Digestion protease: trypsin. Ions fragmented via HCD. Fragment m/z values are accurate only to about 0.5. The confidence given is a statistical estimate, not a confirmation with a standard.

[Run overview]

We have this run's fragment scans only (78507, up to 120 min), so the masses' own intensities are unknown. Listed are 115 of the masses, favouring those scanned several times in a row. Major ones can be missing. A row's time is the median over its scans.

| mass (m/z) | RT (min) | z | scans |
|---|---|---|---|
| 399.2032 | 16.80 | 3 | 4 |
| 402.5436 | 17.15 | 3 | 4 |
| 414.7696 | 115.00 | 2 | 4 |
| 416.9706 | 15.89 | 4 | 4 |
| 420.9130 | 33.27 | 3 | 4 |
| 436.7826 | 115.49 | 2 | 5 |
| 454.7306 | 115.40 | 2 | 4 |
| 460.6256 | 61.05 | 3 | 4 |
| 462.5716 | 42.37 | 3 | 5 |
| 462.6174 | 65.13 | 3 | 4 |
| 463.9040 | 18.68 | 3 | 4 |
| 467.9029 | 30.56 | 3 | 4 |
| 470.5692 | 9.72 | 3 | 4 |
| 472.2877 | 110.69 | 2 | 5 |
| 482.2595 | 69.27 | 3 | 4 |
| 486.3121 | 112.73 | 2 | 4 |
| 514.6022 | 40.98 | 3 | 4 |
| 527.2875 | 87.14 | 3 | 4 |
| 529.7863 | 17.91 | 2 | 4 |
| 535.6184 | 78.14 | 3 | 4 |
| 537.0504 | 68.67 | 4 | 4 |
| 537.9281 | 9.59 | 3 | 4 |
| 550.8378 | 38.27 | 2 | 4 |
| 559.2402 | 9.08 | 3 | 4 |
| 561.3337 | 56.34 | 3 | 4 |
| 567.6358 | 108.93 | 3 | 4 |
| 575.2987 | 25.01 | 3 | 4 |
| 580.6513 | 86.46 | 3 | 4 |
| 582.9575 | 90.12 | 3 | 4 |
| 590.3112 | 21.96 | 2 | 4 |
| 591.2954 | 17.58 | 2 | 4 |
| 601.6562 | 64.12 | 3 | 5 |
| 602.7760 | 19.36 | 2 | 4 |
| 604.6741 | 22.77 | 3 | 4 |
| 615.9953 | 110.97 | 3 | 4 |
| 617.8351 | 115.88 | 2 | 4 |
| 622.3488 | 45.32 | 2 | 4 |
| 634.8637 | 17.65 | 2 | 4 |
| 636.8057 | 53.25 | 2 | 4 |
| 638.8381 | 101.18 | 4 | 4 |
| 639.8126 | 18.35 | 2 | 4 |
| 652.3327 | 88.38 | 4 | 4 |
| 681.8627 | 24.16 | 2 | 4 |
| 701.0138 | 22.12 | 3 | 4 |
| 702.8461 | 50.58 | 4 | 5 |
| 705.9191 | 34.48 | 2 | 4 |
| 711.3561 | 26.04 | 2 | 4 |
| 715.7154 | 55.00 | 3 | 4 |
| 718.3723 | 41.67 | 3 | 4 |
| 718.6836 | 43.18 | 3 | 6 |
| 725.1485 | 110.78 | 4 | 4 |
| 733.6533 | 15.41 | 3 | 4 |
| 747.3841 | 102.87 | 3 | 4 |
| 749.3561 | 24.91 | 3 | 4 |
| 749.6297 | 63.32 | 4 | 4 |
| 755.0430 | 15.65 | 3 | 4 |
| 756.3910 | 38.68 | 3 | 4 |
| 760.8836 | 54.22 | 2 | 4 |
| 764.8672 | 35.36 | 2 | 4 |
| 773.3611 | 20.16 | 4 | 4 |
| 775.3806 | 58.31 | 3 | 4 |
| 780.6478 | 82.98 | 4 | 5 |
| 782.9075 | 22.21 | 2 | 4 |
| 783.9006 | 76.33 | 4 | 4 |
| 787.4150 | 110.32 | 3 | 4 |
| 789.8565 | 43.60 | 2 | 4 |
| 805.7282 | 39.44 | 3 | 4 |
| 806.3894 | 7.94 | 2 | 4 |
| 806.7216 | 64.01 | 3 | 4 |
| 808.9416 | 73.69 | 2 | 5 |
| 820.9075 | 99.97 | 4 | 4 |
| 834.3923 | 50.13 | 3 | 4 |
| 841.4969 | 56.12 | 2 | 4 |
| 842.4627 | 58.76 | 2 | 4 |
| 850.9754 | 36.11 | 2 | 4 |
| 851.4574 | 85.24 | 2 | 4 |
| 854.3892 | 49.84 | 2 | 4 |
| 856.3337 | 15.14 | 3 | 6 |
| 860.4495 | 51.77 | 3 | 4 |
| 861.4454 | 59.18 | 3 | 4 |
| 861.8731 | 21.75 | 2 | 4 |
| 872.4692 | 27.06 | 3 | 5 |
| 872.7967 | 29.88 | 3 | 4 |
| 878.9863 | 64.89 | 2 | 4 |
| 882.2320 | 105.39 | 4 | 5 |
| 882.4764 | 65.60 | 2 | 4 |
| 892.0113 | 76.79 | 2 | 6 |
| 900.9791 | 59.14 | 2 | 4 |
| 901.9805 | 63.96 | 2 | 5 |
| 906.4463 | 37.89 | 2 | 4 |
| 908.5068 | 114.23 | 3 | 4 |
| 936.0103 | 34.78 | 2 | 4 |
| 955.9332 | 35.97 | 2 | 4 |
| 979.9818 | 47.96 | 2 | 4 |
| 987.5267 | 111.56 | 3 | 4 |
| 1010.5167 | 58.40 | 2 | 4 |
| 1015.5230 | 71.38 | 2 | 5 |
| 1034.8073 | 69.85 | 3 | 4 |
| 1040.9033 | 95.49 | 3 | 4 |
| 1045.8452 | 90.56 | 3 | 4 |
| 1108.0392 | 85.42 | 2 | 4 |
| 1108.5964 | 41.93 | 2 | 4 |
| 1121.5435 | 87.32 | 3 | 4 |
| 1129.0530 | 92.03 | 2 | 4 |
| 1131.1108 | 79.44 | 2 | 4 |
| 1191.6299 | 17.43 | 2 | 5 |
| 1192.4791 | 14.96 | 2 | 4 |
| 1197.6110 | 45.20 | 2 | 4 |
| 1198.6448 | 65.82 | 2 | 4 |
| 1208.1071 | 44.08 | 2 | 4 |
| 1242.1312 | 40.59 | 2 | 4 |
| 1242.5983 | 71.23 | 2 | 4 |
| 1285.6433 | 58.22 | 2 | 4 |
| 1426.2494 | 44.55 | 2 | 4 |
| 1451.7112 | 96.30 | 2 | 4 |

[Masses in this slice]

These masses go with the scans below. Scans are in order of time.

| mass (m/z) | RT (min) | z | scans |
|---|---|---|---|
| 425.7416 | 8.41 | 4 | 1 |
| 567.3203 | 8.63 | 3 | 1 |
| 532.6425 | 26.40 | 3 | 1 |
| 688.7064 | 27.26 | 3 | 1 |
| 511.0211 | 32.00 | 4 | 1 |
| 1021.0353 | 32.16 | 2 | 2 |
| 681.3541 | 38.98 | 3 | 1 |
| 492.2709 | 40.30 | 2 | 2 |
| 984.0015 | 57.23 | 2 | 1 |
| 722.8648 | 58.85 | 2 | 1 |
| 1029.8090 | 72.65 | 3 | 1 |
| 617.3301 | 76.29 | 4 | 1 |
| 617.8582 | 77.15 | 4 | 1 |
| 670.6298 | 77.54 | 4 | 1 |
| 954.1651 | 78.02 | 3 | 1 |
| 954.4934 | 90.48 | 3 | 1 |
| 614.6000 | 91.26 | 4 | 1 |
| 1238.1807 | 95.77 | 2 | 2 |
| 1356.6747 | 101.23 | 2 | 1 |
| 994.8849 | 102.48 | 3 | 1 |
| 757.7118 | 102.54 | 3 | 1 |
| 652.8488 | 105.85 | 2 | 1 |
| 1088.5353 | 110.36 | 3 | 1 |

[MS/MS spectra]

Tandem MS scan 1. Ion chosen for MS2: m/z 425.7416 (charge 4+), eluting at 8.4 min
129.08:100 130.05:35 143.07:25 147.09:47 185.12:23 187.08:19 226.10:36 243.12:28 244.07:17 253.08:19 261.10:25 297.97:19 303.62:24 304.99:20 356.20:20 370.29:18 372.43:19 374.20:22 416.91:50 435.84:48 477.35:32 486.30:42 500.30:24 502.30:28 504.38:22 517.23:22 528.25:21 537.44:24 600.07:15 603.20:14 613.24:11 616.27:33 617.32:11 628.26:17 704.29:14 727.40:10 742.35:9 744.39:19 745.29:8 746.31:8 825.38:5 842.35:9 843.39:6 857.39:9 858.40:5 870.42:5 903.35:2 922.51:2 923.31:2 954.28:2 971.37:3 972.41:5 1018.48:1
Candidate: KLRETQNTLNQLNK
Est. probability: 0.99
Fragment ions:
129.08 100 y1-H2O
130.05 35 ?
143.07 25 ?
147.09 47 y1
185.12 23 ?
187.08 19 ?
226.10 36 ?
243.12 28 y2-H2O
244.07 17 ?
253.08 19 ?
261.10 25 y2
297.97 19 ?
303.62 24 ?
304.99 20 ?
356.20 20 y3-H2O
370.29 18 a3
372.43 19 ?
374.20 22 y3
416.91 50 ?
435.84 48 b7^2
477.35 32 b8-H2O^2
486.30 42 b8^2
500.30 24 ?
502.30 28 y4
504.38 22 ?
517.23 22 ?
528.25 21 ?
537.44 24 ?
600.07 15 b10^2
603.20 14 ?
613.24 11 ?
616.27 33 y5
617.32 11 y5 isotope
628.26 17 b5
704.29 14 ?
727.40 10 ?
742.35 9 ?
744.39 19 ?
745.29 8 ?
746.31 8 ?
825.38 5 ?
842.35 9 ?
843.39 6 ?
857.39 9 ?
858.40 5 ?
870.42 5 b7
903.35 2 ?
922.51 2 ?
923.31 2 ?
954.28 2 ?
971.37 3 b8
972.41 5 ?
1018.48 1 ?

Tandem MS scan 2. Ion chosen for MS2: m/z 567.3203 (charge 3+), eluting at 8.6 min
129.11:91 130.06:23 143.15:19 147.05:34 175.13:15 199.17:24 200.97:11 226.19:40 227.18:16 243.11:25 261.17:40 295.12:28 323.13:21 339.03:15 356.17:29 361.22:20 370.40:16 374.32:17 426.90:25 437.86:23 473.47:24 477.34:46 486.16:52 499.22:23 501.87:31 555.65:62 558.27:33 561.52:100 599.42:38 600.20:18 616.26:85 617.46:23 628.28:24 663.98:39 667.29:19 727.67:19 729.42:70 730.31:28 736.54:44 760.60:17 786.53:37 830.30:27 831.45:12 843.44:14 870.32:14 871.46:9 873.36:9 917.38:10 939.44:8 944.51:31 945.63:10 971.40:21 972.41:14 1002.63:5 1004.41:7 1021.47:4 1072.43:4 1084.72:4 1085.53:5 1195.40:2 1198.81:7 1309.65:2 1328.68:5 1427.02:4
The same neutral mass as scan 1, at another charge and at about the same time. Shared peaks include that scan's b5, b7, b8, b8^2, y1, y2, y3 and y5.
Candidate: KLRETQNTLNQLNK
Est. probability: 0.99
Fragment ions:
129.11 91 y1-H2O
130.06 23 ?
143.15 19 ?
147.05 34 y1
175.13 15 ?
199.17 24 ?
200.97 11 ?
226.19 40 ?
227.18 16 ?
243.11 25 y2-H2O
261.17 40 y2
295.12 28 ?
323.13 21 ?
339.03 15 ?
356.17 29 ?
361.22 20 ?
370.40 16 ?
374.32 17 y3
426.90 25 b7-H2O^2
437.86 23 ?
473.47 24 ?
477.34 46 b8-H2O^2
486.16 52 b8^2
499.22 23 a4
501.87 31 ?
555.65 62 ?
558.27 33 ?
561.52 100 precursor-H2O^3
599.42 38 ?
600.20 18 ?
616.26 85 y5
617.46 23 ?
628.28 24 b5
663.98 39 b11^2
667.29 19 ?
727.67 19 ?
729.42 70 y6
730.31 28 y6 isotope
736.54 44 ?
760.60 17 ?
786.53 37 y13^2
830.30 27 y7
831.45 12 y7 isotope
843.44 14 ?
870.32 14 b7
871.46 9 b7 isotope
873.36 9 ?
917.38 10 ?
939.44 8 ?
944.51 31 y8
945.63 10 y8 isotope
971.40 21 b8
972.41 14 b8 isotope
1002.63 5 ?
1004.41 7 ?
1021.47 4 ?
1072.43 4 y9
1084.72 4 b9
1085.53 5 ?
1195.40 2 ?
1198.81 7 b10
1309.65 2 b11-NH3
1328.68 5 ?
1427.02 4 ?

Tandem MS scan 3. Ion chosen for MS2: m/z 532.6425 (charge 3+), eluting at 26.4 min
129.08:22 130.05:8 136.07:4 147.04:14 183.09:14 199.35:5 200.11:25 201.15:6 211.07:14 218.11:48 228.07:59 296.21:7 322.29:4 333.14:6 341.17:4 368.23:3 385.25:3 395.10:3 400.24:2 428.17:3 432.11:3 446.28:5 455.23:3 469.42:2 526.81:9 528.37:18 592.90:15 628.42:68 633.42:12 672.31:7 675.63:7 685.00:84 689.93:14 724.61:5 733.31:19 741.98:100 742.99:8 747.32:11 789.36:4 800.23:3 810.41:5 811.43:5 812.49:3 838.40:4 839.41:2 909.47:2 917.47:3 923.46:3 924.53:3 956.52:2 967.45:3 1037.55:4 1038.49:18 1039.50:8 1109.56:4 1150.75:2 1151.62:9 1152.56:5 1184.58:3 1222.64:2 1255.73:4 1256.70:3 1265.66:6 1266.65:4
Candidate: INIAEVRKPELDAK
Est. probability: 0.99
Fragment ions:
129.08 22 y1-H2O
130.05 8 ?
136.07 4 ?
147.04 14 y1
183.09 14 ?
199.35 5 ?
200.11 25 a2 or y2-H2O
201.15 6 ?
211.07 14 b2-NH3
218.11 48 y2
228.07 59 b2
296.21 7 ?
322.29 4 ?
333.14 6 y3
341.17 4 b3
368.23 3 ?
385.25 3 ?
395.10 3 b4-NH3
400.24 2 ?
428.17 3 y4-H2O
432.11 3 ?
446.28 5 y4
455.23 3 ?
469.42 2 ?
526.81 9 precursor-H2O^3
528.37 18 y9^2
592.90 15 y10^2
628.42 68 y11^2
633.42 12 ?
672.31 7 y6
675.63 7 ?
685.00 84 y12^2
689.93 14 b12^2
724.61 5 ?
733.31 19 y13-H2O^2 or y13-NH3^2
741.98 100 y13^2
742.99 8 ?
747.32 11 ?
789.36 4 ?
800.23 3 y7
810.41 5 ?
811.43 5 ?
812.49 3 ?
838.40 4 ?
839.41 2 ?
909.47 2 ?
917.47 3 ?
923.46 3 ?
924.53 3 ?
956.52 2 y8
967.45 3 ?
1037.55 4 y9-H2O
1038.49 18 y9-NH3
1039.50 8 y9-NH3 isotope
1109.56 4 ?
1150.75 2 b10
1151.62 9 ?
1152.56 5 ?
1184.58 3 y10
1222.64 2 ?
1255.73 4 y11
1256.70 3 y11 isotope
1265.66 6 ?
1266.65 4 ?

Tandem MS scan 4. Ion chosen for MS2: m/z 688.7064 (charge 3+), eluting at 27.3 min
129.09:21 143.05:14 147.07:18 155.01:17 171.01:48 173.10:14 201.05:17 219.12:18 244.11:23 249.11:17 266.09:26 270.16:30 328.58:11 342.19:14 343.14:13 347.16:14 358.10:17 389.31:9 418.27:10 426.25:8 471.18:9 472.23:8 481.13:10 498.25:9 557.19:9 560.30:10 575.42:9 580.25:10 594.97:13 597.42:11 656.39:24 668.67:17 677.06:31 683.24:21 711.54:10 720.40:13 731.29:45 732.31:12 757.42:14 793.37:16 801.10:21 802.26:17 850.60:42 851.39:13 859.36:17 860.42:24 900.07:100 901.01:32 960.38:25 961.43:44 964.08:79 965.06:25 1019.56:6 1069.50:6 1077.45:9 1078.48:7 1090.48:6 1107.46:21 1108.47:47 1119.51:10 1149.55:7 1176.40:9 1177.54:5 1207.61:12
Candidate: HQVVFLRDQAITPQQQR
Est. probability: 0.99
Fragment ions:
129.09 21 ?
143.05 14 ?
147.07 18 ?
155.01 17 ?
171.01 48 ?
173.10 14 ?
201.05 17 ?
219.12 18 ?
244.11 23 ?
249.11 17 b2-NH3
266.09 26 b2
270.16 30 ?
328.58 11 ?
342.19 14 ?
343.14 13 ?
347.16 14 b3-H2O
358.10 17 ?
389.31 9 ?
418.27 10 ?
426.25 8 ?
471.18 9 y8^2
472.23 8 ?
481.13 10 ?
498.25 9 b8^2
557.19 9 ?
560.30 10 ?
575.42 9 ?
580.25 10 ?
594.97 13 ?
597.42 11 ?
656.39 24 y5
668.67 17 ?
677.06 31 ?
683.24 21 ?
711.54 10 ?
720.40 13 ?
731.29 45 ?
732.31 12 ?
757.42 14 y6
793.37 16 ?
801.10 21 y13^2
802.26 17 ?
850.60 42 y14^2
851.39 13 ?
859.36 17 ?
860.42 24 ?
900.07 100 y15^2
901.01 32 ?
960.38 25 ?
961.43 44 ?
964.08 79 y16^2
965.06 25 ?
1019.56 6 ?
1069.50 6 y9
1077.45 9 ?
1078.48 7 ?
1090.48 6 ?
1107.46 21 ?
1108.47 47 ?
1119.51 10 ?
1149.55 7 ?
1176.40 9 ?
1177.54 5 ?
1207.61 12 ?

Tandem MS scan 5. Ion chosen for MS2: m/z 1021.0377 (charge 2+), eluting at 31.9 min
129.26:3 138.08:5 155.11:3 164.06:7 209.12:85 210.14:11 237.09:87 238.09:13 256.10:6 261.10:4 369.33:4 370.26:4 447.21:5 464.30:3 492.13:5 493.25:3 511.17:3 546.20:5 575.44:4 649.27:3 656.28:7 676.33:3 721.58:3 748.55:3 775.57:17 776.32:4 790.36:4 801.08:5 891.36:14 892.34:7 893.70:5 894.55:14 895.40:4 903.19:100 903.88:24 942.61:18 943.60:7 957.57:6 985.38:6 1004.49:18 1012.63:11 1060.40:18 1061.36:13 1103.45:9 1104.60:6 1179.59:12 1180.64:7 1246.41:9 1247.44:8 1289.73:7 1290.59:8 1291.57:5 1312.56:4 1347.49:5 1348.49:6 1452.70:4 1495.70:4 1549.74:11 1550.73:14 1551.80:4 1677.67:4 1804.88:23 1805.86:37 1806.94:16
Candidate: HVPGTPYWVITNTNTGRK
Est. probability: 0.99
Fragment ions:
129.26 3 ?
138.08 5 ?
155.11 3 ?
164.06 7 ?
209.12 85 a2
210.14 11 ?
237.09 87 b2
238.09 13 ?
256.10 6 ?
261.10 4 ?
369.33 4 ?
370.26 4 ?
447.21 5 ?
464.30 3 a5
492.13 5 b5
493.25 3 ?
511.17 3 ?
546.20 5 ?
575.44 4 y5
649.27 3 ?
656.28 7 ?
676.33 3 y6
721.58 3 ?
748.55 3 ?
775.57 17 y13^2
776.32 4 ?
790.36 4 y7
801.08 5 ?
891.36 14 y8
892.34 7 y8 isotope
893.70 5 ?
894.55 14 ?
895.40 4 ?
903.19 100 y16^2
903.88 24 ?
942.61 18 ?
943.60 7 ?
957.57 6 ?
985.38 6 ?
1004.49 18 y9
1012.63 11 ?
1060.40 18 ?
1061.36 13 ?
1103.45 9 y10
1104.60 6 y10 isotope
1179.59 12 ?
1180.64 7 ?
1246.41 9 ?
1247.44 8 ?
1289.73 7 y11
1290.59 8 ?
1291.57 5 ?
1312.56 4 ?
1347.49 5 b12-H2O
1348.49 6 ?
1452.70 4 y12
1495.70 4 ?
1549.74 11 y13
1550.73 14 ?
1551.80 4 ?
1677.67 4 ?
1804.88 23 y16
1805.86 37 ?
1806.94 16 ?

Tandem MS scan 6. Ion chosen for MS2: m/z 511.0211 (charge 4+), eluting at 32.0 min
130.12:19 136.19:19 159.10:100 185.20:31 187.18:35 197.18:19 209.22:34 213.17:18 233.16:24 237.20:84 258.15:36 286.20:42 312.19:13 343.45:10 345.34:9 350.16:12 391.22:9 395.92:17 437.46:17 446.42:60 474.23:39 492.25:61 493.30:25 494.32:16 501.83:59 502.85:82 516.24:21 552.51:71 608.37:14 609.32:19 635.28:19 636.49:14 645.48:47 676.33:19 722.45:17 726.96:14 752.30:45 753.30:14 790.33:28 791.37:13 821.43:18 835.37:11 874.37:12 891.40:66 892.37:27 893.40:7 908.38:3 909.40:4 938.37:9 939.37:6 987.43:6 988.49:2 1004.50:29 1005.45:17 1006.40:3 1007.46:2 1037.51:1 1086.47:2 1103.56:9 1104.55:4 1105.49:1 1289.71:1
The same neutral mass as scan 5, in a different charge state and at about the same time. Shared peaks include scan 5's b2, b5, y6, y7, y8, y9, y10 and y11.
Candidate: HVPGTPYWVITNTNTGRK
Est. probability: 0.99
Fragment ions:
130.12 19 y1-NH3
136.19 19 ?
159.10 100 imm W
185.20 31 ?
187.18 35 ?
197.18 19 ?
209.22 34 a2
213.17 18 ?
233.16 24 ?
237.20 84 b2
258.15 36 ?
286.20 42 ?
312.19 13 ?
343.45 10 ?
345.34 9 ?
350.16 12 ?
391.22 9 b4
395.92 17 y7^2
437.46 17 ?
446.42 60 y8^2
474.23 39 b5-H2O
492.25 61 b5
493.30 25 b5 isotope
494.32 16 ?
501.83 59 ?
502.85 82 y9^2
516.24 21 ?
552.51 71 y10^2
608.37 14 ?
609.32 19 ?
635.28 19 y17^3
636.49 14 ?
645.48 47 y11^2
676.33 19 y6
722.45 17 ?
726.96 14 y12^2
752.30 45 b7
753.30 14 b7 isotope
790.33 28 y7
791.37 13 y7 isotope
821.43 18 ?
835.37 11 ?
874.37 12 y8-NH3
891.40 66 y8
892.37 27 y8 isotope
893.40 7 ?
908.38 3 ?
909.40 4 ?
938.37 9 b8
939.37 6 b8 isotope
987.43 6 y9-NH3
988.49 2 y9-NH3 isotope
1004.50 29 y9
1005.45 17 y9 isotope
1006.40 3 ?
1007.46 2 ?
1037.51 1 b9
1086.47 2 ?
1103.56 9 y10
1104.55 4 y10 isotope
1105.49 1 ?
1289.71 1 y11

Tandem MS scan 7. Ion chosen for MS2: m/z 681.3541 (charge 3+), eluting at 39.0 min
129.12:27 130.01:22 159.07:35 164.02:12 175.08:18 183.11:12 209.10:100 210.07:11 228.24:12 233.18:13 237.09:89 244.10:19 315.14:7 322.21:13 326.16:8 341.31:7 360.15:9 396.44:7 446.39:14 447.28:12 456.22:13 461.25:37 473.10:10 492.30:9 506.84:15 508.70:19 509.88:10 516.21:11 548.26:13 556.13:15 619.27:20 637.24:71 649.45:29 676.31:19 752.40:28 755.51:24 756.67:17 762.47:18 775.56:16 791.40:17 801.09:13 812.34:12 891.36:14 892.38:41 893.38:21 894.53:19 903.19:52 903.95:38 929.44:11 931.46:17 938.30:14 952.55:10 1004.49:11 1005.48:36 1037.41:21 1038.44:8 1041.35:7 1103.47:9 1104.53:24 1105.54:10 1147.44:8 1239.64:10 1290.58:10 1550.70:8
Against scan 5, this peptide measures about 0.98 Da heavier. The peaks in common include that scan's b2, b5, y6 and y16^2.
Candidate: HVPGTPYWVITN(deam)TNTGRK
Est. probability: 0.75
Other contenders: HVPGTPYWVITNTN(deam)TGRK - 0.25
These differ only in where the modification sits.
Fragment ions for the first candidate:
129.12 27 y1-H2O
130.01 22 ?
159.07 35 imm W
164.02 12 ?
175.08 18 ?
183.11 12 ?
209.10 100 a2
210.07 11 ?
228.24 12 ?
233.18 13 ?
237.09 89 b2
244.10 19 ?
315.14 7 ?
322.21 13 ?
326.16 8 ?
341.31 7 ?
360.15 9 y3
396.44 7 y7^2
446.39 14 ?
447.28 12 ?
456.22 13 ?
461.25 37 y4
473.10 10 ?
492.30 9 b5
506.84 15 ?
508.70 19 ?
509.88 10 ?
516.21 11 ?
548.26 13 ?
556.13 15 ?
619.27 20 ?
637.24 71 y11-H2O^2 or y11-NH3^2
649.45 29 ?
676.31 19 y6
752.40 28 b7
755.51 24 ?
756.67 17 ?
762.47 18 ?
775.56 16 ?
791.40 17 y7
801.09 13 ?
812.34 12 ?
891.36 14 ?
892.38 41 y8
893.38 21 y8 isotope
894.53 19 ?
903.19 52 y16^2
903.95 38 ?
929.44 11 ?
931.46 17 ?
938.30 14 b8
952.55 10 ?
1004.49 11 ?
1005.48 36 y9
1037.41 21 b9
1038.44 8 b9 isotope
1041.35 7 ?
1103.47 9 ?
1104.53 24 y10
1105.54 10 y10 isotope
1147.44 8 ?
1239.64 10 ?
1290.58 10 y11
1550.70 8 y13

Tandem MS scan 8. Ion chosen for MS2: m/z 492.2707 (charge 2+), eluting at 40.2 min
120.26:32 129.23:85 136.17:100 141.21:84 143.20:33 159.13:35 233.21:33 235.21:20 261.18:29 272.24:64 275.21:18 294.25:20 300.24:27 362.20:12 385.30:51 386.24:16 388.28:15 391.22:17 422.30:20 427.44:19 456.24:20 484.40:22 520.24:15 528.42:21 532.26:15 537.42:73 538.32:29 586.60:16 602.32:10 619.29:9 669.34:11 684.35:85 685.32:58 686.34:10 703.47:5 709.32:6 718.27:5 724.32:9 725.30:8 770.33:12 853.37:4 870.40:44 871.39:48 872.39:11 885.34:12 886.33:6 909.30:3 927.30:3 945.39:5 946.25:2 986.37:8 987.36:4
Candidate: IWFDKFK
Est. probability: 0.90
Fragment ions:
120.26 32 imm F
129.23 85 y1-H2O
136.17 100 ?
141.21 84 ?
143.20 33 ?
159.13 35 imm W
233.21 33 ?
235.21 20 ?
261.18 29 ?
272.24 64 a2
275.21 18 ?
294.25 20 y2
300.24 27 b2
362.20 12 ?
385.30 51 ?
386.24 16 ?
388.28 15 ?
391.22 17 ?
422.30 20 y3
427.44 19 ?
456.24 20 ?
484.40 22 ?
520.24 15 y4-NH3
528.42 21 ?
532.26 15 ?
537.42 73 y4
538.32 29 y4 isotope
586.60 16 ?
602.32 10 ?
619.29 9 ?
669.34 11 ?
684.35 85 y5
685.32 58 ?
686.34 10 ?
703.47 5 ?
709.32 6 ?
718.27 5 ?
724.32 9 ?
725.30 8 ?
770.33 12 ?
853.37 4 y6-NH3
870.40 44 y6
871.39 48 ?
872.39 11 ?
885.34 12 ?
886.33 6 ?
909.30 3 ?
927.30 3 ?
945.39 5 ?
946.25 2 ?
986.37 8 ?
987.36 4 ?

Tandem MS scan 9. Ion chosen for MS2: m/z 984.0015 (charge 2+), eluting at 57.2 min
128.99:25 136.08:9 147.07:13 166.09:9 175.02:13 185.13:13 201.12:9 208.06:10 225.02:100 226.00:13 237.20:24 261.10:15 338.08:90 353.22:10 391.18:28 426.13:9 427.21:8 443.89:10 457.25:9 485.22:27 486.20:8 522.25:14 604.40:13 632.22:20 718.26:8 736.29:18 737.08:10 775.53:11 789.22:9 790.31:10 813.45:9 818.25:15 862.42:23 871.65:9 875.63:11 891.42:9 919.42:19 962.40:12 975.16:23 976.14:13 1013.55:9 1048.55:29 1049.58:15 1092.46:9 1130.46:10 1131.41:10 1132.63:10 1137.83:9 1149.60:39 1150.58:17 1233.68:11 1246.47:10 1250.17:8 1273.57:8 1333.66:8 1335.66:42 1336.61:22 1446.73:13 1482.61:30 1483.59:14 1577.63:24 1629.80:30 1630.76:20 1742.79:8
Candidate: SHIFFWTWSGNSLTRK
Est. probability: 0.99
Fragment ions:
128.99 25 y1-H2O
136.08 9 ?
147.07 13 y1
166.09 9 ?
175.02 13 ?
185.13 13 ?
201.12 9 ?
208.06 10 b2-NH3
225.02 100 b2
226.00 13 ?
237.20 24 ?
261.10 15 ?
338.08 90 b3
353.22 10 ?
391.18 28 ?
426.13 9 ?
427.21 8 ?
443.89 10 ?
457.25 9 a4
485.22 27 b4
486.20 8 b4 isotope
522.25 14 ?
604.40 13 y5
632.22 20 b5
718.26 8 y6
736.29 18 ?
737.08 10 ?
775.53 11 y7
789.22 9 ?
790.31 10 a6
813.45 9 ?
818.25 15 b6
862.42 23 y8
871.65 9 ?
875.63 11 ?
891.42 9 a7
919.42 19 b7
962.40 12 ?
975.16 23 precursor-H2O^2
976.14 13 ?
1013.55 9 ?
1048.55 29 y9
1049.58 15 y9 isotope
1092.46 9 ?
1130.46 10 ?
1131.41 10 ?
1132.63 10 ?
1137.83 9 ?
1149.60 39 y10
1150.58 17 y10 isotope
1233.68 11 ?
1246.47 10 ?
1250.17 8 ?
1273.57 8 ?
1333.66 8 ?
1335.66 42 y11
1336.61 22 y11 isotope
1446.73 13 ?
1482.61 30 y12
1483.59 14 y12 isotope
1577.63 24 ?
1629.80 30 y13
1630.76 20 y13 isotope
1742.79 8 y14

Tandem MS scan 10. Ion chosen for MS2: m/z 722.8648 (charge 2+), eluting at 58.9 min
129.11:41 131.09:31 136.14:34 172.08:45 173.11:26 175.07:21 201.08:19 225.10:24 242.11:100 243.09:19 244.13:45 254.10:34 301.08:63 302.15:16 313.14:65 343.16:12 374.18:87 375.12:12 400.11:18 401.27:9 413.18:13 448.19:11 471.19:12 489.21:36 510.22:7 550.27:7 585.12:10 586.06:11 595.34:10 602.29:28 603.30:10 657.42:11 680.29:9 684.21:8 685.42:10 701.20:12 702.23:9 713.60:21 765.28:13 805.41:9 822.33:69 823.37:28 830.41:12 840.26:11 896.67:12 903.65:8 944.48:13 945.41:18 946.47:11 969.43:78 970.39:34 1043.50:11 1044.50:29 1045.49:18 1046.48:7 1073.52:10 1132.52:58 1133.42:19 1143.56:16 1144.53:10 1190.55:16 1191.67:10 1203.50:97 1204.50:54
Candidate: LQAYFGYLN(deam)QAR
Est. probability: 0.80
Other contenders: LQAYFGYLNQ(deam)AR - 0.15
These differ only in where the modification sits.
Fragment ions for the first candidate:
129.11 41 ?
131.09 31 ?
136.14 34 imm Y
172.08 45 ?
173.11 26 ?
175.07 21 y1
201.08 19 ?
225.10 24 b2-NH3
242.11 100 b2
243.09 19 ?
244.13 45 ?
254.10 34 ?
301.08 63 ?
302.15 16 ?
313.14 65 b3
343.16 12 ?
374.18 87 y3
375.12 12 y3 isotope
400.11 18 ?
401.27 9 ?
413.18 13 ?
448.19 11 a4
471.19 12 y4-H2O
489.21 36 y4
510.22 7 ?
550.27 7 ?
585.12 10 ?
586.06 11 ?
595.34 10 a5
602.29 28 y5
603.30 10 y5 isotope
657.42 11 ?
680.29 9 b6
684.21 8 ?
685.42 10 ?
701.20 12 ?
702.23 9 ?
713.60 21 ?
765.28 13 y6
805.41 9 ?
822.33 69 y7
823.37 28 y7 isotope
830.41 12 ?
840.26 11 ?
896.67 12 ?
903.65 8 ?
944.48 13 ?
945.41 18 ?
946.47 11 ?
969.43 78 y8
970.39 34 y8 isotope
1043.50 11 a9
1044.50 29 ?
1045.49 18 ?
1046.48 7 ?
1073.52 10 ?
1132.52 58 y9
1133.42 19 y9 isotope
1143.56 16 ?
1144.53 10 ?
1190.55 16 ?
1191.67 10 ?
1203.50 97 y10
1204.50 54 y10 isotope

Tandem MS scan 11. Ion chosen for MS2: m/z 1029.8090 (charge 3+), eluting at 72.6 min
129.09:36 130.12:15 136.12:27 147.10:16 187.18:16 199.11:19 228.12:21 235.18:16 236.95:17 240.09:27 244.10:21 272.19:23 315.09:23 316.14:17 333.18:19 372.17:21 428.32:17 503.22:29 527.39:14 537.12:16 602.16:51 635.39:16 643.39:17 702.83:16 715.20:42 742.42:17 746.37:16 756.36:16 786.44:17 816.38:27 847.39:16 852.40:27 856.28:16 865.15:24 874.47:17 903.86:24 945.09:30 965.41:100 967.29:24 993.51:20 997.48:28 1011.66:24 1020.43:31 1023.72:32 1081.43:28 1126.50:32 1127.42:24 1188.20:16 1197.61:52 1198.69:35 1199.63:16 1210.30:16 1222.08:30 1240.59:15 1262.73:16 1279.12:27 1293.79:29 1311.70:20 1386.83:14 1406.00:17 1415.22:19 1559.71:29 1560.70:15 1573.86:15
Candidate: no reliable match

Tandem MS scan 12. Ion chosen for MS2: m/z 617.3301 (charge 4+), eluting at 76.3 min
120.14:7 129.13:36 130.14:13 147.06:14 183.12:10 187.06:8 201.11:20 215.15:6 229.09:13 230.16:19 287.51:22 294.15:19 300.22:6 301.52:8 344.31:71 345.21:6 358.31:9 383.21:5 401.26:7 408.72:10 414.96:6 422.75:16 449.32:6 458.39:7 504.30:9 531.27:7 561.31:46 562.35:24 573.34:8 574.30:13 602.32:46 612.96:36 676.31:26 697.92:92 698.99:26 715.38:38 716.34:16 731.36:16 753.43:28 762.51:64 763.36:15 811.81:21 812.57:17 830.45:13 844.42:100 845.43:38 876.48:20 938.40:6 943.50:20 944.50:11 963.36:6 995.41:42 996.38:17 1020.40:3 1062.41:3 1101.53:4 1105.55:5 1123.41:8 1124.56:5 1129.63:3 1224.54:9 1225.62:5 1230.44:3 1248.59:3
Candidate: LFRNALEVEGLTKGFDN(deam)GPLFK
Est. probability: 0.99
Fragment ions:
120.14 7 imm F
129.13 36 y1-H2O
130.14 13 ?
147.06 14 y1
183.12 10 ?
187.06 8 ?
201.11 20 ?
215.15 6 ?
229.09 13 ?
230.16 19 ?
287.51 22 ?
294.15 19 y2
300.22 6 ?
301.52 8 b5^2
344.31 71 ?
345.21 6 ?
358.31 9 b6^2
383.21 5 ?
401.26 7 ?
408.72 10 ?
414.96 6 ?
422.75 16 b7^2
449.32 6 ?
458.39 7 ?
504.30 9 y4
531.27 7 b4
561.31 46 y5
562.35 24 ?
573.34 8 ?
574.30 13 a5
602.32 46 b5
612.96 36 ?
676.31 26 y6
697.92 92 y13^2
698.99 26 ?
715.38 38 b6
716.34 16 b6 isotope
731.36 16 ?
753.43 28 y14-H2O^2
762.51 64 y14^2
763.36 15 ?
811.81 21 y15^2
812.57 17 ?
830.45 13 ?
844.42 100 b7
845.43 38 b7 isotope
876.48 20 y16^2
938.40 6 y8
943.50 20 b8
944.50 11 b8 isotope
963.36 6 ?
995.41 42 y9
996.38 17 y9 isotope
1020.40 3 ?
1062.41 3 ?
1101.53 4 a10
1105.55 5 y10-H2O
1123.41 8 y10
1124.56 5 y10 isotope
1129.63 3 b10
1224.54 9 y11
1225.62 5 ?
1230.44 3 ?
1248.59 3 ?

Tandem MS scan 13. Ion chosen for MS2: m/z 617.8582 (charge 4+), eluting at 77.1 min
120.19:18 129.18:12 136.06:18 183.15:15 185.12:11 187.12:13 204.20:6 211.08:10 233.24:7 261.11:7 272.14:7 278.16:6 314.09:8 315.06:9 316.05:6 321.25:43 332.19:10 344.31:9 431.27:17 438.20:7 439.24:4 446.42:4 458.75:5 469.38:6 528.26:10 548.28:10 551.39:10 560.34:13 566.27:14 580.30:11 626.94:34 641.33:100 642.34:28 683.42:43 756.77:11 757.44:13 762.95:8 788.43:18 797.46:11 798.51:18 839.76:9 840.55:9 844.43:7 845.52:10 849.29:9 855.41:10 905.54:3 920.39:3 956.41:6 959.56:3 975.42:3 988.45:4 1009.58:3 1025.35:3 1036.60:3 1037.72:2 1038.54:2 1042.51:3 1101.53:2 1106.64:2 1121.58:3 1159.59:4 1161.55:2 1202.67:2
Candidate: REIEKPIAVSELFTTLPIVQGK
Est. probability: 0.99
Fragment ions:
120.19 18 imm F
129.18 12 a1 or y1-H2O
136.06 18 ?
183.15 15 ?
185.12 11 ?
187.12 13 y2-NH3
204.20 6 y2
211.08 10 ?
233.24 7 ?
261.11 7 ?
272.14 7 ?
278.16 6 ?
314.09 8 y3-H2O
315.06 9 y3-NH3
316.05 6 ?
321.25 43 y6^2
332.19 10 y3
344.31 9 ?
431.27 17 y4
438.20 7 ?
439.24 4 ?
446.42 4 ?
458.75 5 ?
469.38 6 b8^2
528.26 10 b4
548.28 10 ?
551.39 10 ?
560.34 13 ?
566.27 14 ?
580.30 11 ?
626.94 34 b11^2
641.33 100 y6
642.34 28 y6 isotope
683.42 43 b12^2
756.77 11 b13^2
757.44 13 ?
762.95 8 ?
788.43 18 ?
797.46 11 ?
798.51 18 b14-H2O^2
839.76 9 ?
840.55 9 ?
844.43 7 ?
845.52 10 ?
849.29 9 ?
855.41 10 y8
905.54 3 b16-H2O^2
920.39 3 ?
956.41 6 y9
959.56 3 ?
975.42 3 ?
988.45 4 ?
1009.58 3 ?
1025.35 3 ?
1036.60 3 b9
1037.72 2 b9 isotope
1038.54 2 ?
1042.51 3 ?
1101.53 2 ?
1106.64 2 b10-NH3
1121.58 3 ?
1159.59 4 ?
1161.55 2 b21^2
1202.67 2 ?

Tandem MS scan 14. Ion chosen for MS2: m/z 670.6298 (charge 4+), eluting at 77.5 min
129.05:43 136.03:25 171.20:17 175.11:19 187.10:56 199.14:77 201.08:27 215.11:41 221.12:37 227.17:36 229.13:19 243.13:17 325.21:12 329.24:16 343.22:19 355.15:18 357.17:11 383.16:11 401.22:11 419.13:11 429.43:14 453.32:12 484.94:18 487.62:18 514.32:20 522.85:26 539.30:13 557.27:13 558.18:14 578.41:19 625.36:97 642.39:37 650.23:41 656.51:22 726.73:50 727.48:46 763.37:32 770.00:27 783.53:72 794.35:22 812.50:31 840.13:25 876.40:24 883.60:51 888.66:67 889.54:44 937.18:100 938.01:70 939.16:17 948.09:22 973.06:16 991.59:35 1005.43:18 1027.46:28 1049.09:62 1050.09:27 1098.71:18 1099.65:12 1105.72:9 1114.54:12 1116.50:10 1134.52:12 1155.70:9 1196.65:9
Candidate: LLQEVDSESLLIALKGAEQPLREK
Est. probability: 0.99
Fragment ions:
129.05 43 y1-H2O
136.03 25 ?
171.20 17 ?
175.11 19 ?
187.10 56 ?
199.14 77 a2
201.08 27 ?
215.11 41 ?
221.12 37 ?
227.17 36 b2
229.13 19 ?
243.13 17 ?
325.21 12 ?
329.24 16 ?
343.22 19 ?
355.15 18 b3
357.17 11 ?
383.16 11 ?
401.22 11 ?
419.13 11 ?
429.43 14 ?
453.32 12 ?
484.94 18 ?
487.62 18 ?
514.32 20 y9^2
522.85 26 y14^3
539.30 13 ?
557.27 13 ?
558.18 14 ?
578.41 19 y10^2
625.36 97 ?
642.39 37 y5
650.23 41 ?
656.51 22 ?
726.73 50 y13^2
727.48 46 ?
763.37 32 b14^2
770.00 27 ?
783.53 72 y14^2
794.35 22 ?
812.50 31 ?
840.13 25 y15^2
876.40 24 ?
883.60 51 y16^2
888.66 67 ?
889.54 44 ?
937.18 100 ?
938.01 70 ?
939.16 17 ?
948.09 22 y17^2
973.06 16 ?
991.59 35 y18^2
1005.43 18 ?
1027.46 28 y9
1049.09 62 y19^2
1050.09 27 ?
1098.71 18 y20^2
1099.65 12 ?
1105.72 9 ?
1114.54 12 b10
1116.50 10 ?
1134.52 12 ?
1155.70 9 y10
1196.65 9 ?

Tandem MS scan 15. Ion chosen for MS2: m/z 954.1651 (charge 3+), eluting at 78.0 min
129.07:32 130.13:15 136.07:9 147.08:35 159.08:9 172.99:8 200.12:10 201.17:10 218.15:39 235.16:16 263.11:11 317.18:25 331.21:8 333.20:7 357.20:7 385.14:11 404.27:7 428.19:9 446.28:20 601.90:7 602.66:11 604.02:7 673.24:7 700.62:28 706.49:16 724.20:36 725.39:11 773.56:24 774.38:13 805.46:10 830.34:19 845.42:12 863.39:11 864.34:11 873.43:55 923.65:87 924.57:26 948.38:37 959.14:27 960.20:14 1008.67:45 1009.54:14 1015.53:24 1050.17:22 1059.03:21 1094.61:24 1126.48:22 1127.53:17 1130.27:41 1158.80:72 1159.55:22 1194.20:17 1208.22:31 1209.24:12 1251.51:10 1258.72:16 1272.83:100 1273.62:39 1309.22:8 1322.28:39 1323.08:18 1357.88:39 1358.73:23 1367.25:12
Candidate: unassigned

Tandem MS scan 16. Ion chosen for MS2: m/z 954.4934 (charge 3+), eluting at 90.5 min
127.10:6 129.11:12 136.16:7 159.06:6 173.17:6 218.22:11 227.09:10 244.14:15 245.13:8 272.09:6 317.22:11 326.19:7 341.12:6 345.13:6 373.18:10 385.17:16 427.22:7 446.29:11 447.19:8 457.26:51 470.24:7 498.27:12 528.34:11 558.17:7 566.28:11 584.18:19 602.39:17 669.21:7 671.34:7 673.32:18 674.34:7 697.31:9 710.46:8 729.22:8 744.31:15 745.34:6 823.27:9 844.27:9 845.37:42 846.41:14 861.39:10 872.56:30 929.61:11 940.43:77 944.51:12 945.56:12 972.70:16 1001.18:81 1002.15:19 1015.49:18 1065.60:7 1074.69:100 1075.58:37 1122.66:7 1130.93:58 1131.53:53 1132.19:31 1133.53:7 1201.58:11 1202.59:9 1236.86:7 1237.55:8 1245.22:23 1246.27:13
Candidate: AGDEGK(carb)LFGSIGTRDIADAVTAAGVEVAK
Est. probability: 0.90
Fragment ions:
127.10 6 ?
129.11 12 b2 or y1-H2O
136.16 7 ?
159.06 6 y3^2
173.17 6 ?
218.22 11 y2
227.09 10 ?
244.14 15 b3
245.13 8 ?
272.09 6 ?
317.22 11 y3
326.19 7 ?
341.12 6 ?
345.13 6 a4
373.18 10 b4
385.17 16 ?
427.22 7 ?
446.29 11 y4
447.19 8 ?
457.26 51 ?
470.24 7 ?
498.27 12 ?
528.34 11 y5-NH3
558.17 7 ?
566.28 11 ?
584.18 19 b6-NH3 or y6-H2O
602.39 17 y6
669.21 7 ?
671.34 7 ?
673.32 18 y7
674.34 7 y7 isotope
697.31 9 b7-NH3
710.46 8 ?
729.22 8 ?
744.31 15 y8
745.34 6 y8 isotope
823.27 9 ?
844.27 9 y17^2 or b8-NH3
845.37 42 y9
846.41 14 y9 isotope
861.39 10 b8
872.56 30 y18^2
929.61 11 ?
940.43 77 ?
944.51 12 y10
945.56 12 ?
972.70 16 y20^2
1001.18 81 y21^2
1002.15 19 ?
1015.49 18 y11
1065.60 7 y22-H2O^2
1074.69 100 y22^2
1075.58 37 ?
1122.66 7 ?
1130.93 58 ?
1131.53 53 y23^2
1132.19 31 ?
1133.53 7 ?
1201.58 11 y13
1202.59 9 y13 isotope
1236.86 7 ?
1237.55 8 ?
1245.22 23 y25^2
1246.27 13 ?

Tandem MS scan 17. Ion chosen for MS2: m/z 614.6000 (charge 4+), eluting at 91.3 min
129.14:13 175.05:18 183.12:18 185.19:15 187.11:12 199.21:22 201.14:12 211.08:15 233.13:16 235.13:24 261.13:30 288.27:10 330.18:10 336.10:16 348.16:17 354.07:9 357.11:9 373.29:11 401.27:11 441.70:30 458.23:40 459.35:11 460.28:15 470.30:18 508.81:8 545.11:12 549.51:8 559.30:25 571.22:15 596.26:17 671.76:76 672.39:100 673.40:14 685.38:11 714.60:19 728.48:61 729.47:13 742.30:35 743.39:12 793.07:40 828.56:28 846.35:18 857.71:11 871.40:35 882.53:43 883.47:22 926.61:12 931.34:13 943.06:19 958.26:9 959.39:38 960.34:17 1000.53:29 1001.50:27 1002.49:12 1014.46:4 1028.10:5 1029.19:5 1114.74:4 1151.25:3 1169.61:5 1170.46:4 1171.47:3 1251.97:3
Candidate: RYGNRGLALLDLIEEGNLGLIR
Est. probability: 0.99
Fragment ions:
129.14 13 a1
175.05 18 y1
183.12 18 ?
185.19 15 ?
187.11 12 ?
199.21 22 ?
201.14 12 y3^2
211.08 15 ?
233.13 16 ?
235.13 24 ?
261.13 30 ?
288.27 10 y2
330.18 10 ?
336.10 16 ?
348.16 17 ?
354.07 9 ?
357.11 9 ?
373.29 11 ?
401.27 11 y3
441.70 30 ?
458.23 40 y4
459.35 11 y4 isotope
460.28 15 ?
470.30 18 ?
508.81 8 ?
545.11 12 ?
549.51 8 ?
559.30 25 ?
571.22 15 y5
596.26 17 ?
671.76 76 b12^2 or y12^2
672.39 100 ?
673.40 14 ?
685.38 11 y6
714.60 19 ?
728.48 61 b13^2
729.47 13 ?
742.30 35 y7
743.39 12 y7 isotope
793.07 40 b14^2
828.56 28 ?
846.35 18 ?
857.71 11 b15^2
871.40 35 y8
882.53 43 ?
883.47 22 ?
926.61 12 ?
931.34 13 ?
943.06 19 b17^2
958.26 9 ?
959.39 38 ?
960.34 17 ?
1000.53 29 y9
1001.50 27 ?
1002.49 12 ?
1014.46 4 ?
1028.10 5 b19^2
1029.19 5 ?
1114.74 4 b10
1151.25 3 ?
1169.61 5 ?
1170.46 4 ?
1171.47 3 ?
1251.97 3 ?

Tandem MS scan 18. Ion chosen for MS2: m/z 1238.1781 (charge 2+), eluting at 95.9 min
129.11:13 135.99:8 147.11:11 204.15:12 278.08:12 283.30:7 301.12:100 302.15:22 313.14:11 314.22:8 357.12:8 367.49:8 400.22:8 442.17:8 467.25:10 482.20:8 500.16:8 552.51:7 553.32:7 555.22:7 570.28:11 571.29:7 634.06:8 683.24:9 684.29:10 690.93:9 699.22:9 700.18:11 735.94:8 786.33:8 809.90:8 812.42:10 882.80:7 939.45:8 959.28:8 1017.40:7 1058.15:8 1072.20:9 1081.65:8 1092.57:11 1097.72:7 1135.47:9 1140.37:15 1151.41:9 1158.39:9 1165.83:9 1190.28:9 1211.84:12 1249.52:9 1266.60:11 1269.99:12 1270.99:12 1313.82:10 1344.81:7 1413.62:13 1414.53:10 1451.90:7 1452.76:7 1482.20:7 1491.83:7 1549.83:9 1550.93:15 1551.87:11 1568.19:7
Candidate: AIQ(deam)QQIENPLAQQILSGELVPGK
Est. probability: 0.65
Other contenders: AIQQ(deam)QIENPLAQQILSGELVPGK - 0.25
These differ only in where the modification sits.
Fragment ions for the first candidate:
129.11 13 y1-H2O
135.99 8 ?
147.11 11 y1
204.15 12 y2
278.08 12 ?
283.30 7 y3-H2O
301.12 100 y3
302.15 22 ?
313.14 11 ?
314.22 8 ?
357.12 8 ?
367.49 8 ?
400.22 8 y4
442.17 8 b4
467.25 10 ?
482.20 8 ?
500.16 8 ?
552.51 7 ?
553.32 7 b5-NH3
555.22 7 ?
570.28 11 b5
571.29 7 ?
634.06 8 ?
683.24 9 b6
684.29 10 ?
690.93 9 ?
699.22 9 ?
700.18 11 ?
735.94 8 ?
786.33 8 y8
809.90 8 ?
812.42 10 b7
882.80 7 ?
939.45 8 ?
959.28 8 ?
1017.40 7 ?
1058.15 8 ?
1072.20 9 ?
1081.65 8 y20^2
1092.57 11 ?
1097.72 7 ?
1135.47 9 ?
1140.37 15 ?
1151.41 9 ?
1158.39 9 ?
1165.83 9 ?
1190.28 9 ?
1211.84 12 ?
1249.52 9 ?
1266.60 11 ?
1269.99 12 ?
1270.99 12 ?
1313.82 10 ?
1344.81 7 ?
1413.62 13 ?
1414.53 10 ?
1451.90 7 ?
1452.76 7 ?
1482.20 7 ?
1491.83 7 ?
1549.83 9 y15
1550.93 15 ?
1551.87 11 ?
1568.19 7 ?

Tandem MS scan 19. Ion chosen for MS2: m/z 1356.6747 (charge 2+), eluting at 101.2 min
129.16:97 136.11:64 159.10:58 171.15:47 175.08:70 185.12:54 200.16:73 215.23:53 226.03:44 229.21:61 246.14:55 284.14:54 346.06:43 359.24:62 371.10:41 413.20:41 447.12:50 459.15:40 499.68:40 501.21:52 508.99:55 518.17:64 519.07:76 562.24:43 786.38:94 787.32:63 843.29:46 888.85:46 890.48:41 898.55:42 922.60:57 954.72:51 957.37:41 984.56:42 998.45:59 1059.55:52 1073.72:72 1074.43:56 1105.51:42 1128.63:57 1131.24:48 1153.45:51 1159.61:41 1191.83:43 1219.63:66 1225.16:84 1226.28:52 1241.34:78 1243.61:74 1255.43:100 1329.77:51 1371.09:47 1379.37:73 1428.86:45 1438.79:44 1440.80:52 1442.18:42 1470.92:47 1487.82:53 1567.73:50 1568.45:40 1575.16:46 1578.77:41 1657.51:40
Candidate: unassigned

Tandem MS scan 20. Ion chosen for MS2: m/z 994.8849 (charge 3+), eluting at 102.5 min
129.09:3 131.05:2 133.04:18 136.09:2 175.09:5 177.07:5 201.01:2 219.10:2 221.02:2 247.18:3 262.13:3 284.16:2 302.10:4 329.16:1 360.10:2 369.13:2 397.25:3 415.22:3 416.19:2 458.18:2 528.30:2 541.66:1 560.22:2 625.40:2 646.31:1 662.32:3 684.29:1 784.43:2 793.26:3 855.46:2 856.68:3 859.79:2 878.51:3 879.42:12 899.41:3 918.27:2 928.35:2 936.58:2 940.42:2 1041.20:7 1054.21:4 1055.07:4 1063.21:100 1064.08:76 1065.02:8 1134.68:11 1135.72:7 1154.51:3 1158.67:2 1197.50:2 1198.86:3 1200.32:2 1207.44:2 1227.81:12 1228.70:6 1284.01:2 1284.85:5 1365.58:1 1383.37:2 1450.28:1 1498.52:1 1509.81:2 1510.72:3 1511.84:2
Candidate: AETLIGKGLIDAVAFGRDWIANPDLVAR with an M+1 precursor
Est. probability: 0.90
Fragment ions:
129.09 3 ?
131.05 2 ?
133.04 18 ?
136.09 2 ?
175.09 5 y1
177.07 5 ?
201.01 2 b2
219.10 2 ?
221.02 2 ?
247.18 3 ?
262.13 3 ?
284.16 2 ?
302.10 4 b3
329.16 1 ?
360.10 2 ?
369.13 2 ?
397.25 3 b4-H2O
415.22 3 b4
416.19 2 ?
458.18 2 ?
528.30 2 ?
541.66 1 ?
560.22 2 ?
625.40 2 ?
646.31 1 ?
662.32 3 ?
684.29 1 ?
784.43 2 y7
793.26 3 ?
855.46 2 ?
856.68 3 ?
859.79 2 ?
878.51 3 ?
879.42 12 ?
899.41 3 ?
918.27 2 ?
928.35 2 ?
936.58 2 ?
940.42 2 ?
1041.20 7 y19-H2O^2
1054.21 4 ?
1055.07 4 ?
1063.21 100 ?
1064.08 76 ?
1065.02 8 ?
1134.68 11 y21^2
1135.72 7 ?
1154.51 3 y10
1158.67 2 ?
1197.50 2 ?
1198.86 3 ?
1200.32 2 ?
1207.44 2 ?
1227.81 12 y23^2
1228.70 6 ?
1284.01 2 ?
1284.85 5 ?
1365.58 1 ?
1383.37 2 ?
1450.28 1 ?
1498.52 1 ?
1509.81 2 ?
1510.72 3 ?
1511.84 2 ?

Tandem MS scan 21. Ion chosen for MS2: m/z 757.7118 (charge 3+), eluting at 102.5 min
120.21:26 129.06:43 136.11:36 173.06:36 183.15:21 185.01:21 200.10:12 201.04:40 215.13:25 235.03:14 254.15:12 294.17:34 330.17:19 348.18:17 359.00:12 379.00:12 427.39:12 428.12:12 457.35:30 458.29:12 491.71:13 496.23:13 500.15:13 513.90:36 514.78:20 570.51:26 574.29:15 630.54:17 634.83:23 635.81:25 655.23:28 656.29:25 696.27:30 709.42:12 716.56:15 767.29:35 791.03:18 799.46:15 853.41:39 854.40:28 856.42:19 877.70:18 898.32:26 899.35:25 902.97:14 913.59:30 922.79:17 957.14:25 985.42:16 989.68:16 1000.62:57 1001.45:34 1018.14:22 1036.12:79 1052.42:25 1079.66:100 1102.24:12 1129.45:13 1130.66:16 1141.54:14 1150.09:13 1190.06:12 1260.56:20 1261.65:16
Candidate: ISASSATRELDELMASLSDFK
Est. probability: 0.99
Fragment ions:
120.21 26 ?
129.06 43 y1-H2O
136.11 36 ?
173.06 36 a2
183.15 21 ?
185.01 21 ?
200.10 12 ?
201.04 40 b2
215.13 25 ?
235.03 14 ?
254.15 12 b3-H2O
294.17 34 y2
330.17 19 ?
348.18 17 ?
359.00 12 b4
379.00 12 ?
427.39 12 ?
428.12 12 b5-H2O
457.35 30 ?
458.29 12 ?
491.71 13 ?
496.23 13 y4
500.15 13 ?
513.90 36 ?
514.78 20 ?
570.51 26 ?
574.29 15 ?
630.54 17 ?
634.83 23 ?
635.81 25 ?
655.23 28 ?
656.29 25 ?
696.27 30 y6
709.42 12 ?
716.56 15 ?
767.29 35 y7
791.03 18 ?
799.46 15 ?
853.41 39 ?
854.40 28 ?
856.42 19 ?
877.70 18 ?
898.32 26 y8
899.35 25 ?
902.97 14 ?
913.59 30 y16^2
922.79 17 ?
957.14 25 y17^2
985.42 16 ?
989.68 16 b19^2
1000.62 57 y18^2
1001.45 34 ?
1018.14 22 ?
1036.12 79 y19^2
1052.42 25 ?
1079.66 100 y20^2
1102.24 12 ?
1129.45 13 ?
1130.66 16 ?
1141.54 14 ?
1150.09 13 ?
1190.06 12 ?
1260.56 20 b12
1261.65 16 b12 isotope

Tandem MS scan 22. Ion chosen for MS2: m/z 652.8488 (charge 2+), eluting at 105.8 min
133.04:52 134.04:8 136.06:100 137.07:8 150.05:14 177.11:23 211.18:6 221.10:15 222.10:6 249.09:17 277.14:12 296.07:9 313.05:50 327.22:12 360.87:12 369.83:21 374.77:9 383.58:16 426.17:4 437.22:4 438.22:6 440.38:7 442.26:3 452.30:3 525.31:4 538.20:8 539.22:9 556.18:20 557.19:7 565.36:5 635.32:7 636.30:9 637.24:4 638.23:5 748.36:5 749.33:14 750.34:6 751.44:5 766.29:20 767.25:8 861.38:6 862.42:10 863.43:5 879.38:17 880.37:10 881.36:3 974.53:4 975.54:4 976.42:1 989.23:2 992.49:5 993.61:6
Candidate: QIAENPILLYM
Est. probability: 0.99
Fragment ions:
133.04 52 ?
134.04 8 ?
136.06 100 imm Y
137.07 8 ?
150.05 14 y1
177.11 23 ?
211.18 6 ?
221.10 15 ?
222.10 6 ?
249.09 17 ?
277.14 12 ?
296.07 9 b3-NH3
313.05 50 y2 or b3
327.22 12 ?
360.87 12 ?
369.83 21 ?
374.77 9 ?
383.58 16 ?
426.17 4 y3
437.22 4 ?
438.22 6 ?
440.38 7 ?
442.26 3 b4
452.30 3 ?
525.31 4 ?
538.20 8 b5-H2O
539.22 9 y4
556.18 20 b5
557.19 7 b5 isotope
565.36 5 ?
635.32 7 b6-H2O
636.30 9 b6-NH3
637.24 4 b6-NH3 isotope
638.23 5 ?
748.36 5 b7-H2O
749.33 14 y6
750.34 6 y6 isotope
751.44 5 ?
766.29 20 b7
767.25 8 b7 isotope
861.38 6 b8-H2O
862.42 10 b8-NH3
863.43 5 ?
879.38 17 b8
880.37 10 b8 isotope
881.36 3 ?
974.53 4 ?
975.54 4 ?
976.42 1 ?
989.23 2 ?
992.49 5 ?
993.61 6 ?

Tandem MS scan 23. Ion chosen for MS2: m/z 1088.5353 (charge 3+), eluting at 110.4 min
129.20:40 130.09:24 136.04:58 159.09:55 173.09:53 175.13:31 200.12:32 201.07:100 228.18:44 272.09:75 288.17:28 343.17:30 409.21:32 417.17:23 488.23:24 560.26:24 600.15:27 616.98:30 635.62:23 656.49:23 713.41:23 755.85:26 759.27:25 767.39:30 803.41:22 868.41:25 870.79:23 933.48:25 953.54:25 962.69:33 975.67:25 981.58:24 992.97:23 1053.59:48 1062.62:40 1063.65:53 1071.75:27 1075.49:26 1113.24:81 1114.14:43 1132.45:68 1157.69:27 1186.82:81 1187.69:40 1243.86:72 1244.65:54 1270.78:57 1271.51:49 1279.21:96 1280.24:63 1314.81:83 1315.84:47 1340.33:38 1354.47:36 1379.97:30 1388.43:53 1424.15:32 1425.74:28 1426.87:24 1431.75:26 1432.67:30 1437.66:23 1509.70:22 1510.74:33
Candidate: SLAESFAANFTAELDNAGLAHGTVQWFAAPR with an M+1 precursor
Est. probability: 0.90
Fragment ions:
129.20 40 ?
130.09 24 ?
136.04 58 ?
159.09 55 imm W
173.09 53 a2
175.13 31 y1
200.12 32 ?
201.07 100 b2
228.18 44 ?
272.09 75 y2 or b3
288.17 28 ?
343.17 30 y3
409.21 32 ?
417.17 23 ?
488.23 24 b5
560.26 24 ?
600.15 27 ?
616.98 30 ?
635.62 23 ?
656.49 23 ?
713.41 23 ?
755.85 26 y14^2
759.27 25 b8-H2O
767.39 30 ?
803.41 22 ?
868.41 25 ?
870.79 23 ?
933.48 25 ?
953.54 25 ?
962.69 33 y18^2
975.67 25 ?
981.58 24 ?
992.97 23 ?
1053.59 48 ?
1062.62 40 y20^2
1063.65 53 ?
1071.75 27 ?
1075.49 26 y9
1113.24 81 y21^2
1114.14 43 ?
1132.45 68 y10
1157.69 27 ?
1186.82 81 y22^2
1187.69 40 ?
1243.86 72 y23^2
1244.65 54 ?
1270.78 57 ?
1271.51 49 ?
1279.21 96 y24^2
1280.24 63 ?
1314.81 83 y25^2
1315.84 47 ?
1340.33 38 ?
1354.47 36 ?
1379.97 30 ?
1388.43 53 y26^2
1424.15 32 ?
1425.74 28 ?
1426.87 24 ?
1431.75 26 y27^2
1432.67 30 ?
1437.66 23 ?
1509.70 22 ?
1510.74 33 y14

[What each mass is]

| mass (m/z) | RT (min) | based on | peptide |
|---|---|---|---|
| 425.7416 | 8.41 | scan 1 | KLRETQNTLNQLNK |
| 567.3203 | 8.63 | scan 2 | KLRETQNTLNQLNK |
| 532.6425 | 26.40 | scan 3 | INIAEVRKPELDAK |
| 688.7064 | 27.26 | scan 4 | HQVVFLRDQAITPQQQR |
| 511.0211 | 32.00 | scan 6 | HVPGTPYWVITNTNTGRK |
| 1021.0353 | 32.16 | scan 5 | HVPGTPYWVITNTNTGRK |
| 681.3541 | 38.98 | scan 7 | HVPGTPYWVITN(deam)TNTGRK (site uncertain) |
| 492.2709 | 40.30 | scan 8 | IWFDKFK |
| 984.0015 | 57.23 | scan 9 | SHIFFWTWSGNSLTRK |
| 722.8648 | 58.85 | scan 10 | LQAYFGYLN(deam)QAR (site uncertain) |
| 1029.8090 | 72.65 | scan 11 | unlabelled |
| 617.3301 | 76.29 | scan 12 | LFRNALEVEGLTKGFDN(deam)GPLFK |
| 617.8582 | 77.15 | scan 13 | REIEKPIAVSELFTTLPIVQGK |
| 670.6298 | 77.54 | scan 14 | LLQEVDSESLLIALKGAEQPLREK |
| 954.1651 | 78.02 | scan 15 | unlabelled |
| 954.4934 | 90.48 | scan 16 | AGDEGK(carb)LFGSIGTRDIADAVTAAGVEVAK |
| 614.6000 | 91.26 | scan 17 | RYGNRGLALLDLIEEGNLGLIR |
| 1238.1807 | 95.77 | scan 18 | AIQ(deam)QQIENPLAQQILSGELVPGK (site uncertain) |
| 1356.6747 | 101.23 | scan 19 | unlabelled |
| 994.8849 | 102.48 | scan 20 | AETLIGKGLIDAVAFGRDWIANPDLVAR with an M+1 precursor |
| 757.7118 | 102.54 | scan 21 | ISASSATRELDELMASLSDFK |
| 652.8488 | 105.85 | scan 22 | QIAENPILLYM |
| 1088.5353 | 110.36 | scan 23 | SLAESFAANFTAELDNAGLAHGTVQWFAAPR with an M+1 precursor |